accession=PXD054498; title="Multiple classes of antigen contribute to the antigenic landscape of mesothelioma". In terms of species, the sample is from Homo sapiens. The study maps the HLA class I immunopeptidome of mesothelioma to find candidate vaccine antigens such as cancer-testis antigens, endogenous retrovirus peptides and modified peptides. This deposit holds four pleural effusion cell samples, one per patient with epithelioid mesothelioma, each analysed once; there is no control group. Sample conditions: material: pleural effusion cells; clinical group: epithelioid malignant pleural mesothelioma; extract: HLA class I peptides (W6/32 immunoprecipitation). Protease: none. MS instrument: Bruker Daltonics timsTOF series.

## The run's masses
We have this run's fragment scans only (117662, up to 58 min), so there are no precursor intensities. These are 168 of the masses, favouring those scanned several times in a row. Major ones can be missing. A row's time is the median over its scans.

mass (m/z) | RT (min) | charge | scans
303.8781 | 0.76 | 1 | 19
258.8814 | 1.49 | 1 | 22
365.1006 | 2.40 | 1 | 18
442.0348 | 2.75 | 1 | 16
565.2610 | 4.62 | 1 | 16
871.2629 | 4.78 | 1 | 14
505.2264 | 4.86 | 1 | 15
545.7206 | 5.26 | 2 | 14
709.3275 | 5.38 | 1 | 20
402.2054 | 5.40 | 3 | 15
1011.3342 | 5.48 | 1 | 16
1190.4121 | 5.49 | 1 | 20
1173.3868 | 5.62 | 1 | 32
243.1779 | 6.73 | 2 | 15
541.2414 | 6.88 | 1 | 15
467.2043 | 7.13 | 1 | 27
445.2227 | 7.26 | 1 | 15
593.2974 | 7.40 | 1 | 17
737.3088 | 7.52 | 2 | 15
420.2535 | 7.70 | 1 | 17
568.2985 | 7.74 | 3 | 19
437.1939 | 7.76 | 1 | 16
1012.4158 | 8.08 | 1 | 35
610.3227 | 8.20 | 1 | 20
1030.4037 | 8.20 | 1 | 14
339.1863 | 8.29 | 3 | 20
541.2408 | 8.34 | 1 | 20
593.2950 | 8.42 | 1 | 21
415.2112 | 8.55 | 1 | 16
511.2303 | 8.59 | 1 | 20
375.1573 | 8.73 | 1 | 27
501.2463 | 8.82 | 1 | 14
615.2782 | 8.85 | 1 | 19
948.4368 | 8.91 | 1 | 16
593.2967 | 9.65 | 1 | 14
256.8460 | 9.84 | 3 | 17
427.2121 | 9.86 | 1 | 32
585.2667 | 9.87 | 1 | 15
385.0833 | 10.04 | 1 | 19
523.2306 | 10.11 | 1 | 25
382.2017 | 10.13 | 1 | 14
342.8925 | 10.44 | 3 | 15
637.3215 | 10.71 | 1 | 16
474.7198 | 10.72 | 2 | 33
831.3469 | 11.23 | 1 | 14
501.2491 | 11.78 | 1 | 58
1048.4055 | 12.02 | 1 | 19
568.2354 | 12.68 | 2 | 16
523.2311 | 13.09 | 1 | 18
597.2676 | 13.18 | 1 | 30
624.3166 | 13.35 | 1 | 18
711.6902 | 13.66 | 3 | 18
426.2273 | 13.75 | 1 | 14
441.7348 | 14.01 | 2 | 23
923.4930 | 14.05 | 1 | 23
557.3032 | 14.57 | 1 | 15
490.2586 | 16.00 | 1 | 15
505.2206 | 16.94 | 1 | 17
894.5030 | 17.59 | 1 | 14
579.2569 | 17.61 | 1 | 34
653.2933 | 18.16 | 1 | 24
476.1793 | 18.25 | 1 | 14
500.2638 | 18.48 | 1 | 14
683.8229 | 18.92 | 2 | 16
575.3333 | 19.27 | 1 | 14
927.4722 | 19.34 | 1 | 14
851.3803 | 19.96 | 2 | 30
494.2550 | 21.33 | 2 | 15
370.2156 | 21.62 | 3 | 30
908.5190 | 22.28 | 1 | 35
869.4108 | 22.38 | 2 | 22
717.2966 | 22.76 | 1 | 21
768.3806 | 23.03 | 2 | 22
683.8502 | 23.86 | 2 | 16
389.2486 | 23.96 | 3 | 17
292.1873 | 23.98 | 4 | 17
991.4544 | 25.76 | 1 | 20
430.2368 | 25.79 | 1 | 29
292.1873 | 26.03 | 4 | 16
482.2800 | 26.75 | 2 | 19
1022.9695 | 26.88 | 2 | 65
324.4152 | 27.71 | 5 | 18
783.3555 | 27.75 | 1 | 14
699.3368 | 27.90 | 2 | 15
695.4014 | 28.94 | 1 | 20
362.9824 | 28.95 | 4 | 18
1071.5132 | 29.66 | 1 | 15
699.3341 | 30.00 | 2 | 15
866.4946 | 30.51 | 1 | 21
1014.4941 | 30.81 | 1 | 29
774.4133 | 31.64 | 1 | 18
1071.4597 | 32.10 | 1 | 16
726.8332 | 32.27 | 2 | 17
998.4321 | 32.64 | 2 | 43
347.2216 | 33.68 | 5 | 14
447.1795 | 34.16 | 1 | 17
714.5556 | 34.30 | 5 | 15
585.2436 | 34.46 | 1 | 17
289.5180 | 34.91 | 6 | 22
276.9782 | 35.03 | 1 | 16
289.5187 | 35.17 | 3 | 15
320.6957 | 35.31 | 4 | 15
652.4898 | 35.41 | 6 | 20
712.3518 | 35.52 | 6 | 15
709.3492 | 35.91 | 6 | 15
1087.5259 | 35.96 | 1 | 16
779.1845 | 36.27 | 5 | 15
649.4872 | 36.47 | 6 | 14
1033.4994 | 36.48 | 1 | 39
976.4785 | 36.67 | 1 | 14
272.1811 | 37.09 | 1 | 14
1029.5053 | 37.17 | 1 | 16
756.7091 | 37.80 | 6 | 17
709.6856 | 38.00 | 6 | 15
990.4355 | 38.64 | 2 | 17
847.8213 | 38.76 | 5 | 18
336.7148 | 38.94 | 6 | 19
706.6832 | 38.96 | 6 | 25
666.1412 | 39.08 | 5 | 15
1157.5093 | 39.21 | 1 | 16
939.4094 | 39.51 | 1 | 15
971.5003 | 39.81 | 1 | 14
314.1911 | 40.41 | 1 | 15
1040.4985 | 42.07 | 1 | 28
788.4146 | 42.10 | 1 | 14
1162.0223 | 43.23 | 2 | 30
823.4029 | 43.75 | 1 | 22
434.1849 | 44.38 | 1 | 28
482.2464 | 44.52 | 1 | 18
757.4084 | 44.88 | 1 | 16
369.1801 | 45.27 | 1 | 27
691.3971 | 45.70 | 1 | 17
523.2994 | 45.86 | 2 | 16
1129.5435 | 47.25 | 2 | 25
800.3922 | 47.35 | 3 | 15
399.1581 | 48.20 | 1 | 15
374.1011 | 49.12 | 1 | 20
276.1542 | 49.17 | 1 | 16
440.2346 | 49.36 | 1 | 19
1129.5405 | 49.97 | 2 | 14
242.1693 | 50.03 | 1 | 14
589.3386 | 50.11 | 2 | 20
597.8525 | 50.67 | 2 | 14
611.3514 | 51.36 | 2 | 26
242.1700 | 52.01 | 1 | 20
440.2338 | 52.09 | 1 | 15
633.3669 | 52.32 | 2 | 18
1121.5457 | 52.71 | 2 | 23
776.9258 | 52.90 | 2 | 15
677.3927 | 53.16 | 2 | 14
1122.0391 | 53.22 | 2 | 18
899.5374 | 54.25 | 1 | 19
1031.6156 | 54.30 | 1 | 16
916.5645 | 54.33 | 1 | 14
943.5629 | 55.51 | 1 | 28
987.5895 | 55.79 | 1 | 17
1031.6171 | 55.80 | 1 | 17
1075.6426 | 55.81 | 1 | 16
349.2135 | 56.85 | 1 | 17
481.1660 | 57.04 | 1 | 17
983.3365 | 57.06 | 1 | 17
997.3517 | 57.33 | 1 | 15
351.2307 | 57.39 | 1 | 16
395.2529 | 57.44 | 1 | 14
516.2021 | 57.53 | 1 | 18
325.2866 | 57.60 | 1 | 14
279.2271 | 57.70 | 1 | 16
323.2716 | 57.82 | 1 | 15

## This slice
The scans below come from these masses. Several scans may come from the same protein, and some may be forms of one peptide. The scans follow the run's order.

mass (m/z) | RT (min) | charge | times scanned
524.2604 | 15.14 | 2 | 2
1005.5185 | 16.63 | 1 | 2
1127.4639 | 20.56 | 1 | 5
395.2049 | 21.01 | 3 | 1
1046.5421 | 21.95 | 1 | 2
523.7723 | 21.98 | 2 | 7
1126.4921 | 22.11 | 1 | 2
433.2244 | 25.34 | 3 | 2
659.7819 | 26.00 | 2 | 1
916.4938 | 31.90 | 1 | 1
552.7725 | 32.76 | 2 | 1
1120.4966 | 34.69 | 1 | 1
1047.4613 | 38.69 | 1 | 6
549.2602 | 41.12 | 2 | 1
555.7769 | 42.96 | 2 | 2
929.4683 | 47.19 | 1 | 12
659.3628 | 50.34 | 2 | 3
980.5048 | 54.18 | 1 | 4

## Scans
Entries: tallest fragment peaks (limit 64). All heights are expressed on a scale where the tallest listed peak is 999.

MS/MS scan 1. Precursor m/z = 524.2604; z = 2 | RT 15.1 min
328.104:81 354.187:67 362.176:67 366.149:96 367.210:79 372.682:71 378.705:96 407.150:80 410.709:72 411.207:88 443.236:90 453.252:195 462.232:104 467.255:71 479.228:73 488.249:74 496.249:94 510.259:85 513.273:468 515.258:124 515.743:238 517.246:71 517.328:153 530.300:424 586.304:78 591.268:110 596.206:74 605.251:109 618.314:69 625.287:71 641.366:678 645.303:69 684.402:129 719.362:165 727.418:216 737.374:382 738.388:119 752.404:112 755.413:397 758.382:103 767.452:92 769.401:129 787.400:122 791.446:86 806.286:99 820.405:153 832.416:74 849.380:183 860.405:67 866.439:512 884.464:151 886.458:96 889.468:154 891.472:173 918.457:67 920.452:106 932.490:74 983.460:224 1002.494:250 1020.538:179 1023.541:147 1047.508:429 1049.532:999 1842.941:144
Shortlist:
* YENAIKFY (99%)
From: Serine/threonine-protein phosphatase 5 (PPP5C, P53041)
Peaks accounted for:
407.150	b3
515.258	precursor-H2O(2+)
515.743	precursor-NH3(2+)
591.268	b5
641.366	y5
719.362	b6
738.388	y6-NH3
755.413	y6
866.439	b7
884.464	y7
1047.508	precursor

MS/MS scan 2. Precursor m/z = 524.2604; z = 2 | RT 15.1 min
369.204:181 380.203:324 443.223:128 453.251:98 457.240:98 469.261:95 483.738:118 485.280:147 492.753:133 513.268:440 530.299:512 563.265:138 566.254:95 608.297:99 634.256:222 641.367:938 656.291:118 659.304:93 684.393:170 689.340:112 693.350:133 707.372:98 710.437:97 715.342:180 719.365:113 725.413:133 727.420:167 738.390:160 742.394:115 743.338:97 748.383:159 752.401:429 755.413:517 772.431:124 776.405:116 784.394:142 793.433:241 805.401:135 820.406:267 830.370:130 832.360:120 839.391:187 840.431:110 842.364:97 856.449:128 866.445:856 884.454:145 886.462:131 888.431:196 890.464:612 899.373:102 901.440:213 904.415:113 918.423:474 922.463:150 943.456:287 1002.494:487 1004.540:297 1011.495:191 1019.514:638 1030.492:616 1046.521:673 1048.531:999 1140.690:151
Same precursor as scan 1 and at about the same time. Shared peaks include scan 1's b6, b7, y5, y6 and y7.
Shortlist:
* YENAIKFY (99%)
From: Serine/threonine-protein phosphatase 5 (PPP5C, P53041)
Peaks accounted for:
457.240	y3
641.367	y5
719.365	b6
738.390	y6-NH3
755.413	y6
866.445	b7
884.454	y7

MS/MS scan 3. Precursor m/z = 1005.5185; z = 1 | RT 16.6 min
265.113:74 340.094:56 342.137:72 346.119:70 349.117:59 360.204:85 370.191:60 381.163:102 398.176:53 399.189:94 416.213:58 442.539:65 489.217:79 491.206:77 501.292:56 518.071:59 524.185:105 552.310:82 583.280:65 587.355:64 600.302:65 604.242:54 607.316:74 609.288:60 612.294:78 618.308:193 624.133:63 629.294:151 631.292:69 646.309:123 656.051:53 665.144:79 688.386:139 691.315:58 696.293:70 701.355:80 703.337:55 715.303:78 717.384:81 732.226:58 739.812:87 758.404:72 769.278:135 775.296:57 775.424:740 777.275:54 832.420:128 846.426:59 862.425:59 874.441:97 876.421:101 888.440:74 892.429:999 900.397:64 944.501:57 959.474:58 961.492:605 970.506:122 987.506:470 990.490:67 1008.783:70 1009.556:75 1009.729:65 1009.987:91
Shortlist:
* TESTARVEL (99%)
From: Transcription elongation factor SPT5 (SUPT5H, O00267)
Peaks accounted for:
360.204	y3
587.355	y5
618.308	a6
629.294	b6-NH3
646.309	b6
688.386	y6
758.404	y7-NH3
775.424	y7
846.426	a8
874.441	b8
987.506	precursor-H2O

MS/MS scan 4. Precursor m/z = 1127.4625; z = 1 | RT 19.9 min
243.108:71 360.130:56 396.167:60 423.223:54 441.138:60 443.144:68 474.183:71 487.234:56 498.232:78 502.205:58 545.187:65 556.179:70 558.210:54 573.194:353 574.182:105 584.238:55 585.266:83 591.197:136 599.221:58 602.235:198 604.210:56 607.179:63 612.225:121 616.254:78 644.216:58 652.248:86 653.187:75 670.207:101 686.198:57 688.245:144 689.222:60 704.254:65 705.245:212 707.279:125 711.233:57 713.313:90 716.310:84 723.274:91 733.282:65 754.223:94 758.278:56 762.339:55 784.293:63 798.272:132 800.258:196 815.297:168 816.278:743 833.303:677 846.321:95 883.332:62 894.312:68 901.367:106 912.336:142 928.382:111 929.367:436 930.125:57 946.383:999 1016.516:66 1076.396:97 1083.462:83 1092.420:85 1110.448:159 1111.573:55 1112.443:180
Shortlist:
* ETDNMNQIY (99%)
From: Serine/threonine-protein phosphatase 5 (PPP5C, P53041)
Peaks accounted for:
243.108	int NQ
360.130	int NMN
423.223	y3
443.144	b4-NH3
487.234	int MNQI
573.194	b5-H2O
574.182	b5-NH3
591.197	b5
705.245	b6
815.297	b7-H2O
816.278	b7-NH3
833.303	b7
928.382	b8-H2O
929.367	b8-NH3
946.383	b8
1110.448	precursor-NH3

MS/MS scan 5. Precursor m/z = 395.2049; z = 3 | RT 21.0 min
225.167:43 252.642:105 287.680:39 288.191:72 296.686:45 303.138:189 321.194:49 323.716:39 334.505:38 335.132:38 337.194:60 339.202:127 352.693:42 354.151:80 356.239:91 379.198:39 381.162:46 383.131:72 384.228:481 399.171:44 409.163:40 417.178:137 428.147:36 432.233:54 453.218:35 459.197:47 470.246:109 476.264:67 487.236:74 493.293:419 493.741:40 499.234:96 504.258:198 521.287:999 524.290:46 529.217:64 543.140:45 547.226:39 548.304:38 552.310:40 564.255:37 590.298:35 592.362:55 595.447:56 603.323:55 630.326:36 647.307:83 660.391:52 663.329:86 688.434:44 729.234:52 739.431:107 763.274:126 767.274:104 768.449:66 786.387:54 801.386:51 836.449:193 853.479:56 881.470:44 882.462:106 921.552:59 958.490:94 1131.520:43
Shortlist:
* RINHVFNHF (99%)
From: Tumor necrosis factor alpha-induced protein 8-like protein 3 (TNFAIP8L3, Q5GJ75)
Peaks accounted for:
252.642	b4-NH3(2+)
303.138	y2
356.239	a3
384.228	b3
399.171	y3-H2O
417.178	y3
432.233	b7-H2O(2+)
493.293	a4
504.258	b4-NH3
521.287	b4
547.226	y4-NH3
564.255	y4
603.323	b5-NH3
663.329	y5
853.479	a7
881.470	b7

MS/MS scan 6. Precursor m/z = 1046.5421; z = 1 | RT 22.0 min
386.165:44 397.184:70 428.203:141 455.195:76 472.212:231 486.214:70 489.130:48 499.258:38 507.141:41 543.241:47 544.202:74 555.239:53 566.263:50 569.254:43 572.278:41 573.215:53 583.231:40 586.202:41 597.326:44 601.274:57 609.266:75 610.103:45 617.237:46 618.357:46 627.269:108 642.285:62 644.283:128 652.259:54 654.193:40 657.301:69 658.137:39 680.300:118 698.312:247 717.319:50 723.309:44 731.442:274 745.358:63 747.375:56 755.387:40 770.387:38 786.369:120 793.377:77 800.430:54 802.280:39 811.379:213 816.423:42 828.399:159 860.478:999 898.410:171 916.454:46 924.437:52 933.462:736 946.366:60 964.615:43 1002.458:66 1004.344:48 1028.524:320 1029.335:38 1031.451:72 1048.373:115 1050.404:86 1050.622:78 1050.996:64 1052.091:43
Shortlist:
* GEERATAISL (99%)
From: Transcription elongation factor SPT5 (SUPT5H, O00267)
Peaks accounted for:
472.212	b4
543.241	b5
627.269	b6-NH3
644.283	b6
698.312	b7-NH3
731.442	y7
811.379	b8-NH3
828.399	b8
860.478	y8
898.410	b9-NH3
1028.524	precursor-H2O

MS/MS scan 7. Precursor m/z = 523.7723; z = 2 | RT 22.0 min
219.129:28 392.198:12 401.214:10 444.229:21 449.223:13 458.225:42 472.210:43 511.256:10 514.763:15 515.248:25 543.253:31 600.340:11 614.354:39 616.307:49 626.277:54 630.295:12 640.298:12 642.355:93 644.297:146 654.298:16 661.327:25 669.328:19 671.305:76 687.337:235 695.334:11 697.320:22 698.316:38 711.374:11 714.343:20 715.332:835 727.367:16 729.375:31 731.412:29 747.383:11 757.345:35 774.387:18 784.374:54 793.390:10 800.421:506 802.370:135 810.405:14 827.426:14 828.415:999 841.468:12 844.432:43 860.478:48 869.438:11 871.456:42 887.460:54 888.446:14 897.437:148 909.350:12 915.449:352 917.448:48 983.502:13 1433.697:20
The same neutral mass as scan 6, in a different charge state and at about the same time. The peaks in common include that scan's b4, b5, b6, b8 and y8.
Shortlist:
* GEERATAISL (99%)
From: Transcription elongation factor SPT5 (SUPT5H, O00267)
Peaks accounted for:
219.129	y2
449.223	b9-H2O(2+)
458.225	b9(2+)
472.210	b4
514.763	precursor-H2O(2+)
515.248	a5
543.253	b5
616.307	a6
626.277	b6-H2O
644.297	b6
687.337	a7
697.320	b7-H2O
698.316	b7-NH3
715.332	b7
800.421	a8
810.405	b8-H2O
828.415	b8
860.478	y8
887.460	a9
897.437	b9-H2O
915.449	b9

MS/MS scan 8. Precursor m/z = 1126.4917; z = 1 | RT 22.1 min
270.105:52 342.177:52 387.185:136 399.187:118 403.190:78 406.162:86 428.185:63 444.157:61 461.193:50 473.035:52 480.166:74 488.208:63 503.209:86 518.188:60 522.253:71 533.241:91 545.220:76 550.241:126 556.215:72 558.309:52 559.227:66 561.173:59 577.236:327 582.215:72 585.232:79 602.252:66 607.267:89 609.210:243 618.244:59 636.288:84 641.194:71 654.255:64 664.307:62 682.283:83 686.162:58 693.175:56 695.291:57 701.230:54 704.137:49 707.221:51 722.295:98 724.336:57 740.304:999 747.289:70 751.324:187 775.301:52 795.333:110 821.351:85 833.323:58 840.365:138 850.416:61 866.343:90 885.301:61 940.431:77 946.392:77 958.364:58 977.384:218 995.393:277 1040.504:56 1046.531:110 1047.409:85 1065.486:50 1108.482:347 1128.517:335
Shortlist:
* GETVYGGSDEL (99%)
From: Transcription elongation factor SPT5 (SUPT5H, O00267)
Peaks accounted for:
387.185	b4
522.253	a5
550.241	b5
559.227	y6-H2O
577.236	y6
607.267	b6
636.288	a7
664.307	b7
722.295	y7-H2O
740.304	y7
751.324	b8
821.351	y8-H2O
866.343	b9
940.431	y9
977.384	b10-H2O
995.393	b10
1108.482	precursor-H2O

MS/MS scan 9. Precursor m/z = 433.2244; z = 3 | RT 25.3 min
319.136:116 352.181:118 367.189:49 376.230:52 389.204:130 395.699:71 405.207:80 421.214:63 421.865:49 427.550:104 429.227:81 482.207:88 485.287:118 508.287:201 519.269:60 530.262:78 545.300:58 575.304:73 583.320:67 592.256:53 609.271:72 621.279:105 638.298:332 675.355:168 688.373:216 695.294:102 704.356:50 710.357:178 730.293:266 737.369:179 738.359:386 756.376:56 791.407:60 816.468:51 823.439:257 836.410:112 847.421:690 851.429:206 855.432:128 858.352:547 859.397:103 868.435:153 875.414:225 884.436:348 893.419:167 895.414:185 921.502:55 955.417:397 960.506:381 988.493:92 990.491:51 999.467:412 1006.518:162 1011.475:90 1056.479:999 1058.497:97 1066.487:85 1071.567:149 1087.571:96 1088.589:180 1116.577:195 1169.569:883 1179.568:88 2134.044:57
Shortlist:
* KLGDFVRYHY (99%)
From: Peptidyl-prolyl cis-trans isomerase FKBP10 (FKBP10, Q96AY3)
Peaks accounted for:
319.136	y2
427.550	precursor-NH3(3+)
482.207	y3
621.279	y4-NH3
638.298	y4
737.369	y5
816.468	b7
884.436	y6
999.467	y7
1056.479	y8
1088.589	a9
1116.577	b9
1169.569	y9

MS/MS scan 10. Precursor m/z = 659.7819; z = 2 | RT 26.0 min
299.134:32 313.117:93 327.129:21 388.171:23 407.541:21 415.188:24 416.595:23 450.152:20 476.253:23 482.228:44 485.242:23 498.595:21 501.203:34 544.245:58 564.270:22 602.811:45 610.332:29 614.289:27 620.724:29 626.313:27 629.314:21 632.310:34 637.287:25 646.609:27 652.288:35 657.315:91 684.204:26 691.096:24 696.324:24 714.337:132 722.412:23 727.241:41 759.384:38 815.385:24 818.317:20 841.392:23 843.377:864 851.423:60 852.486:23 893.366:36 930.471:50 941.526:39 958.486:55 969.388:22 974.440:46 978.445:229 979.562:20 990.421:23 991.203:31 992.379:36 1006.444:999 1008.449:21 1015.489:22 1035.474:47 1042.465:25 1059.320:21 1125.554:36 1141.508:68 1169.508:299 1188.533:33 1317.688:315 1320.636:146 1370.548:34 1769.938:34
Shortlist:
* REEELGEYYM (99%)
From: Transcription elongation factor SPT5 (SUPT5H, O00267)
Peaks accounted for:
299.134	int YY-CO
313.117	y2
327.129	int YY
415.188	b3
544.245	b4
629.314	a5
657.315	b5
696.324	b6-H2O
714.337	b6
815.385	a7
843.377	b7
978.445	a8
1006.444	b8
1141.508	a9
1169.508	b9

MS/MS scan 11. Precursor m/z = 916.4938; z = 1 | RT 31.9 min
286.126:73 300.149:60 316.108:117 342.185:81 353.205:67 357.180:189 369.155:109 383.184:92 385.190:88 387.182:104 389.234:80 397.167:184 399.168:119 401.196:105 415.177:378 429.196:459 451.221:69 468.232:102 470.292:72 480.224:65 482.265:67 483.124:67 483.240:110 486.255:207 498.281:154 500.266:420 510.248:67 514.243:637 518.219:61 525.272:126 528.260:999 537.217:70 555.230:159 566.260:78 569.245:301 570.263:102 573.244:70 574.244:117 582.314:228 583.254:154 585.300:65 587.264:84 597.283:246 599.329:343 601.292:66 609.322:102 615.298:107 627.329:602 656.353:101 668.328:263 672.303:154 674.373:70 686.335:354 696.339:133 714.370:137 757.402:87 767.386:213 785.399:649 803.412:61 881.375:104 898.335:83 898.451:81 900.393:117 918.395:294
Shortlist:
* ELGDISAVL (45%)
* IEGEVVSAL (40%)
Peaks accounted for (first sequence):
300.149	b3
387.182	a4
389.234	y4
397.167	b4-H2O
415.177	b4
500.266	a5
510.248	b5-H2O
528.260	b5
597.283	b6-H2O
599.329	y6-H2O
615.298	b6
656.353	y7-H2O
668.328	b7-H2O
674.373	y7
686.335	b7
757.402	a8
767.386	b8-H2O
785.399	b8
898.451	precursor-H2O

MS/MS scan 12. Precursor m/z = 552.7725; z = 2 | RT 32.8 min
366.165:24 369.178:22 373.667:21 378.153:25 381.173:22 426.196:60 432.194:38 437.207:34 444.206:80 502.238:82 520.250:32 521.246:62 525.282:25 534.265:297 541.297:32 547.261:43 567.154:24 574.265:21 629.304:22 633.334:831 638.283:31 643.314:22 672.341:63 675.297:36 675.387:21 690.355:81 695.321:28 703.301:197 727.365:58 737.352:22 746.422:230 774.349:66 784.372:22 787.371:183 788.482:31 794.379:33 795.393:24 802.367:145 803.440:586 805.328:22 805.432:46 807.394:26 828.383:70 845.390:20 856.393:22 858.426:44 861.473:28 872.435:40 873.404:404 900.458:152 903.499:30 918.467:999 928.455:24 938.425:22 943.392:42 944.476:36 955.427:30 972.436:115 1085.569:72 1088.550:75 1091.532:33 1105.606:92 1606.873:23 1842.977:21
Shortlist:
* GEDGIVRMDL (99%)
From: Transcription elongation factor SPT5 (SUPT5H, O00267)
Peaks accounted for:
502.238	int VRMD
534.265	y4
633.334	y5
727.365	b7
746.422	y6
803.440	y7
858.426	b8
900.458	y8-H2O
918.467	y8
955.427	b9-H2O

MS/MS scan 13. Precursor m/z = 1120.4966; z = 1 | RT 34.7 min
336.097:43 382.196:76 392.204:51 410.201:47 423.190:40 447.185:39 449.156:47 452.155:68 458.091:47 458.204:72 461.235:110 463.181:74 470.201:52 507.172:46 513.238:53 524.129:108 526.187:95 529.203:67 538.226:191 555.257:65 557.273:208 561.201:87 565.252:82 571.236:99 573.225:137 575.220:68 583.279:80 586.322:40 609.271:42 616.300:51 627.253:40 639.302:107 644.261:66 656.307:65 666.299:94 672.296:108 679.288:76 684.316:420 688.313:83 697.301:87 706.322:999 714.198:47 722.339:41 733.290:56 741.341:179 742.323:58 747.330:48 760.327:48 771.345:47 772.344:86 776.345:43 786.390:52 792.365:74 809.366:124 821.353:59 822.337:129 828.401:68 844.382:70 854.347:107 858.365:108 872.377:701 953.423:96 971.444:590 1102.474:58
Shortlist:
* GEIDPATGMVM (99%)
From: 6-pyruvoyl tetrahydrobiopterin synthase (PTS, Q03393)
Peaks accounted for:
458.204	int PATGM
557.273	int PATGMV
609.271	y6
666.299	b7-H2O
684.316	b7
688.313	y7-H2O
706.322	y7
741.341	b8
821.353	y8
844.382	a9
872.377	b9
971.444	b10
1102.474	precursor-H2O

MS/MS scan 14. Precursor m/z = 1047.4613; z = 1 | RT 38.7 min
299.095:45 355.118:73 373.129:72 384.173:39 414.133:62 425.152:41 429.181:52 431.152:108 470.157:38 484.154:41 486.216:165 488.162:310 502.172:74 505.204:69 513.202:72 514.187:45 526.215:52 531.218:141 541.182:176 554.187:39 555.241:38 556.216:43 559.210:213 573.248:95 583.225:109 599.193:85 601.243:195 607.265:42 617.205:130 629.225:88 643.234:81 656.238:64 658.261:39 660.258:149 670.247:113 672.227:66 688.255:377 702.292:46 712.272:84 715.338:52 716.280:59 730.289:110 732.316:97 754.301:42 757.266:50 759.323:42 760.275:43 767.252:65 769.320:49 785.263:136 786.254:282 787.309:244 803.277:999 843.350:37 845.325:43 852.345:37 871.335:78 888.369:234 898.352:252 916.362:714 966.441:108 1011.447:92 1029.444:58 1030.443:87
Shortlist:
* WEDGAEDIL (99%)
From: Transcription elongation factor SPT5 (SUPT5H, O00267)
Peaks accounted for:
373.129	int EDGA
431.152	b3
470.157	b4-H2O
531.218	a5
559.210	b5
660.258	a6
670.247	b6-H2O
688.255	b6
785.263	b7-H2O
803.277	b7
888.369	a8
898.352	b8-H2O
916.362	b8
1029.444	precursor-H2O

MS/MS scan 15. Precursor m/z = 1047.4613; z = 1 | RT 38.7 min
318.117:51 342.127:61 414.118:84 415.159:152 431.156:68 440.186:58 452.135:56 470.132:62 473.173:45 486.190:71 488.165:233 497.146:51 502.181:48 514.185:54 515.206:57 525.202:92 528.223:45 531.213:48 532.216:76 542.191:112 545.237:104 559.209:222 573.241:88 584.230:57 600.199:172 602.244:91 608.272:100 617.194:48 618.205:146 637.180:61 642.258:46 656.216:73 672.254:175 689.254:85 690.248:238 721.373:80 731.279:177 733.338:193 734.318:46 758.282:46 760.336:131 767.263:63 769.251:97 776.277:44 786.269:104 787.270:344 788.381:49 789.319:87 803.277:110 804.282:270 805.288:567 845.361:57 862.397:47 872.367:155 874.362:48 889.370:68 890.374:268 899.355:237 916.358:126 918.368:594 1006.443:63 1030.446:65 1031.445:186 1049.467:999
Same precursor as scan 14 and at about the same time. Shared peaks include scan 14's b3, b5, b7 and b8.
Shortlist:
* WEDGAEDIL (90%)
From: Transcription elongation factor SPT5 (SUPT5H, O00267)
Peaks accounted for:
431.156	b3
531.213	a5
559.209	b5
803.277	b7
916.358	b8

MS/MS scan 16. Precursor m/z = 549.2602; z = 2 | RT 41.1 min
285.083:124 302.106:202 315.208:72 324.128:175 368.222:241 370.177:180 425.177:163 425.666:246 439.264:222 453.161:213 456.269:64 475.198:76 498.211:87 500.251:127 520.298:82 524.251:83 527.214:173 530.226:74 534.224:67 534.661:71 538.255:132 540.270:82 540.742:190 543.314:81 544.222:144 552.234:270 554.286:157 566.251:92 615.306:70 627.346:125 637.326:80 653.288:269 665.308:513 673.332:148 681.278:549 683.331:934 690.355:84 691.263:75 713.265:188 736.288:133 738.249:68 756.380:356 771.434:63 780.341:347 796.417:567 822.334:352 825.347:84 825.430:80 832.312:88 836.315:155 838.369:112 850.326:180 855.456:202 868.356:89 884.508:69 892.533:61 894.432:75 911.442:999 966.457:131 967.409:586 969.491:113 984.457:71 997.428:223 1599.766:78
Shortlist:
* WDIEDAHVL (99%)
From: Scavenger receptor cysteine-rich type 1 protein M130 (CD163, Q86VB7)
Peaks accounted for:
302.106	b2
324.128	int DAH
368.222	y3
425.177	b7-H2O(2+)
439.264	y4
540.270	precursor-H2O(2+)
540.742	precursor-NH3(2+)
544.222	b4
554.286	y5
665.308	y6-H2O
683.331	y6
796.417	y7
911.442	y8
966.457	b8

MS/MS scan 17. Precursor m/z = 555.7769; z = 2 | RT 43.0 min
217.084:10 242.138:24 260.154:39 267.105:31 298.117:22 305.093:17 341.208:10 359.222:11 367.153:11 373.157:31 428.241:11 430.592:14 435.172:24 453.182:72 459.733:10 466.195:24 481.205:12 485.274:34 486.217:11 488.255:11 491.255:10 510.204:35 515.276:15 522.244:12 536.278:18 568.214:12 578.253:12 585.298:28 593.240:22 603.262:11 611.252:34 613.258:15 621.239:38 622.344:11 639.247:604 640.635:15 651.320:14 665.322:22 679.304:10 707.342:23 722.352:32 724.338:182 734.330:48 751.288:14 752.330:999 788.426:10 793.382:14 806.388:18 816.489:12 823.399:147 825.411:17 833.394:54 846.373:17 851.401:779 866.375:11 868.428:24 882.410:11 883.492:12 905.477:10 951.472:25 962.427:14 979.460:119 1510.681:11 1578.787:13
Shortlist:
* HEWGELVQL (99%)
From: Transcription elongation factor SPT5 (SUPT5H, O00267)
Peaks accounted for:
260.154	y2
267.105	b2
359.222	y3
435.172	b3-H2O
453.182	b3
510.204	b4
611.252	a5
621.239	b5-H2O
639.247	b5
724.338	a6
734.330	b6-H2O
752.330	b6
823.399	a7
833.394	b7-H2O
851.401	b7
962.427	b8-NH3
979.460	b8

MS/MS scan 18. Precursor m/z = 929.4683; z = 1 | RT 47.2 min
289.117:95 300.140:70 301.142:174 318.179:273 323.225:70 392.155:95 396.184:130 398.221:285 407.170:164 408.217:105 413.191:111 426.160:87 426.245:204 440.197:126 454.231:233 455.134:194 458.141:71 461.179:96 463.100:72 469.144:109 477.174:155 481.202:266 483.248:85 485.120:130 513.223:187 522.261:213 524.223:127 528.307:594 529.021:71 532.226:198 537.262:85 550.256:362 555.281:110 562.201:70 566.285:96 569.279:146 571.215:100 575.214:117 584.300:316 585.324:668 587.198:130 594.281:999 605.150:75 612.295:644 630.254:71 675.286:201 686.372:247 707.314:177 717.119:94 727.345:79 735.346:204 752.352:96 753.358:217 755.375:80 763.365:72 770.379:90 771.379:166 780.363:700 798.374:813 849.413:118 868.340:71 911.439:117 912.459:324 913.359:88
Shortlist:
* GEGTGPIWL (99%)
From: Scavenger receptor cysteine-rich type 1 protein M130 (CD163, Q86VB7)
Peaks accounted for:
318.179	y2
481.202	b6-H2O
528.307	y4
584.300	a7
585.324	y5
594.281	b7-H2O
612.295	b7
686.372	y6
770.379	a8
780.363	b8-H2O
798.374	b8
911.439	precursor-H2O
912.459	precursor-NH3

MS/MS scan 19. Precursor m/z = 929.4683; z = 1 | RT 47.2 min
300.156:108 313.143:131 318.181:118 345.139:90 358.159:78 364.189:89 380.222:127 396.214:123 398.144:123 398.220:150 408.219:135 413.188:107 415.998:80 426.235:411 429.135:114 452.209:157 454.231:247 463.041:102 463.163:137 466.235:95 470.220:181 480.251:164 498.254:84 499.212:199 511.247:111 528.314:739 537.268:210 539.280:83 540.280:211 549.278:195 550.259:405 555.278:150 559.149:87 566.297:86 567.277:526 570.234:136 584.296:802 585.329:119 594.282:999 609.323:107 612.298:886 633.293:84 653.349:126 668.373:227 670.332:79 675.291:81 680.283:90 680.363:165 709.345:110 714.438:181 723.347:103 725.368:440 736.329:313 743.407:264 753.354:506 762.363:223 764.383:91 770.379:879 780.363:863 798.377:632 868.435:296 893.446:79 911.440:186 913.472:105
Same precursor as scan 18 and at about the same time. Recurring here: scan 18's b7, b8, y2, y4 and y5.
Shortlist:
* GEGTGPIWL (99%)
From: Scavenger receptor cysteine-rich type 1 protein M130 (CD163, Q86VB7)
Peaks accounted for:
318.181	y2
345.139	b4
499.212	b6
528.314	y4
584.296	a7
585.329	y5
594.282	b7-H2O
612.298	b7
668.373	y6-H2O
743.407	y7
770.379	a8
780.363	b8-H2O
798.377	b8

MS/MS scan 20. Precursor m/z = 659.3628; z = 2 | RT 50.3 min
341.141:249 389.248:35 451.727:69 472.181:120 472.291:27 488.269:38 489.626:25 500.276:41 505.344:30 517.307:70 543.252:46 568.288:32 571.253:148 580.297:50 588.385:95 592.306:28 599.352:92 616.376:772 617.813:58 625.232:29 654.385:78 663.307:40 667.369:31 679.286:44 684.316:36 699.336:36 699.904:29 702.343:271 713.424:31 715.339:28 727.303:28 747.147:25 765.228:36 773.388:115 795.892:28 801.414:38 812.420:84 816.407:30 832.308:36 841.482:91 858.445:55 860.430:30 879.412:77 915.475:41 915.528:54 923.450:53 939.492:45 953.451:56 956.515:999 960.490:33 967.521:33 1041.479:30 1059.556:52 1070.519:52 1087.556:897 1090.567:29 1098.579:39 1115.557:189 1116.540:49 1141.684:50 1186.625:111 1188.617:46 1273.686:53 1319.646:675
Shortlist:
* KLFQVPQDMVL (99%)
From: StAR-related lipid transfer protein 8 (STARD8, Q92502)
Peaks accounted for:
341.141	int PQD
389.248	b3
472.181	int PQDM
500.276	b4-NH3
517.307	b4
571.253	int PQDMV
588.385	a5
599.352	b5-NH3
616.376	b5
684.316	y6-H2O
702.343	y6
713.424	b6
801.414	y7
841.482	b7
939.492	b8-NH3
956.515	b8
1059.556	a9
1070.519	b9-NH3
1087.556	b9
1186.625	b10

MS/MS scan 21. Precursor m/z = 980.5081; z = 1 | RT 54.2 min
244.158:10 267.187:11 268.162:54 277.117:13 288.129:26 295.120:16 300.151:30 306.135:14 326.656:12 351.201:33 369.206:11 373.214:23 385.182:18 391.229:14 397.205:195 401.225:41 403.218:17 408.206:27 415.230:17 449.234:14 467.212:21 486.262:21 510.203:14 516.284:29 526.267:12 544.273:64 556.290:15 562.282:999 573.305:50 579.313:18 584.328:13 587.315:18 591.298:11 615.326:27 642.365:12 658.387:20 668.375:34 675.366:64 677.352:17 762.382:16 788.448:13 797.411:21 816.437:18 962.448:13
Shortlist:
* FASIPGLEF (99%)
From: Solute carrier family 15 member 3 (SLC15A3, Q8IY34)
Peaks accounted for:
268.162	int IPG
277.117	y2-H2O
295.120	y2
300.151	int GLE
306.135	b3
369.206	int ASIP
397.205	int PGLE
401.225	b4-H2O
408.206	y3
516.284	b5
544.273	y5-H2O
562.282	y5
573.305	b6
668.375	b7-H2O
675.366	y6
762.382	y7
797.411	b8-H2O
962.448	precursor-H2O

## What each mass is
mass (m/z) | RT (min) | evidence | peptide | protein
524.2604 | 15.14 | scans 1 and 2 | YENAIKFY | PPP5C
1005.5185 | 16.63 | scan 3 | TESTARVEL | SUPT5H
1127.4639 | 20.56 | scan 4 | ETDNMNQIY | PPP5C
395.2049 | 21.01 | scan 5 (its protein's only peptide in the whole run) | RINHVFNHF | TNFAIP8L3 (rests on one peptide)
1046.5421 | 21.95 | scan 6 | GEERATAISL | SUPT5H
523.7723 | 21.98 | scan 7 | GEERATAISL | SUPT5H
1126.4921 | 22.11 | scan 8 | GETVYGGSDEL | SUPT5H
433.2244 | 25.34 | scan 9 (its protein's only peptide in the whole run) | KLGDFVRYHY | FKBP10 (rests on one peptide)
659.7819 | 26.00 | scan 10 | REEELGEYYM | SUPT5H
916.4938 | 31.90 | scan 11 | ELGDISAVL (only a guess) | -
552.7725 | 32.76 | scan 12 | GEDGIVRMDL | SUPT5H
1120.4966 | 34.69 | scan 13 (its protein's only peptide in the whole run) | GEIDPATGMVM | PTS (rests on one peptide)
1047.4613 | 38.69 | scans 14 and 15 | WEDGAEDIL | SUPT5H
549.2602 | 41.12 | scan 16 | WDIEDAHVL | CD163
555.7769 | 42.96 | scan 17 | HEWGELVQL | SUPT5H
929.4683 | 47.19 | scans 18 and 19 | GEGTGPIWL | CD163
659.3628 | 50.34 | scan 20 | KLFQVPQDMVL | STARD8
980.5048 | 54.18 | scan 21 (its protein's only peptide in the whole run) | FASIPGLEF | SLC15A3 (rests on one peptide)

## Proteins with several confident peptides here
- Scans 1, 2 and 4: 2 peptides of Serine/threonine-protein phosphatase 5 (PPP5C, P53041). These scans cover residues 44-51 and 305-313 of its 499 residues.
- Scans 3, 6, 7, 8, 10, 12, 14, 15 and 17: 7 peptides of Transcription elongation factor SPT5 (SUPT5H, O00267). These scans cover residues 92-100, 133-142, 151-161, 187-196, 534-542, 728-736 and 1060-1069 of its 1087 residues.
- Scans 16, 18 and 19: 2 peptides of Scavenger receptor cysteine-rich type 1 protein M130 (CD163, Q86VB7). These scans cover residues 612-620 and 775-783 of its 1156 residues.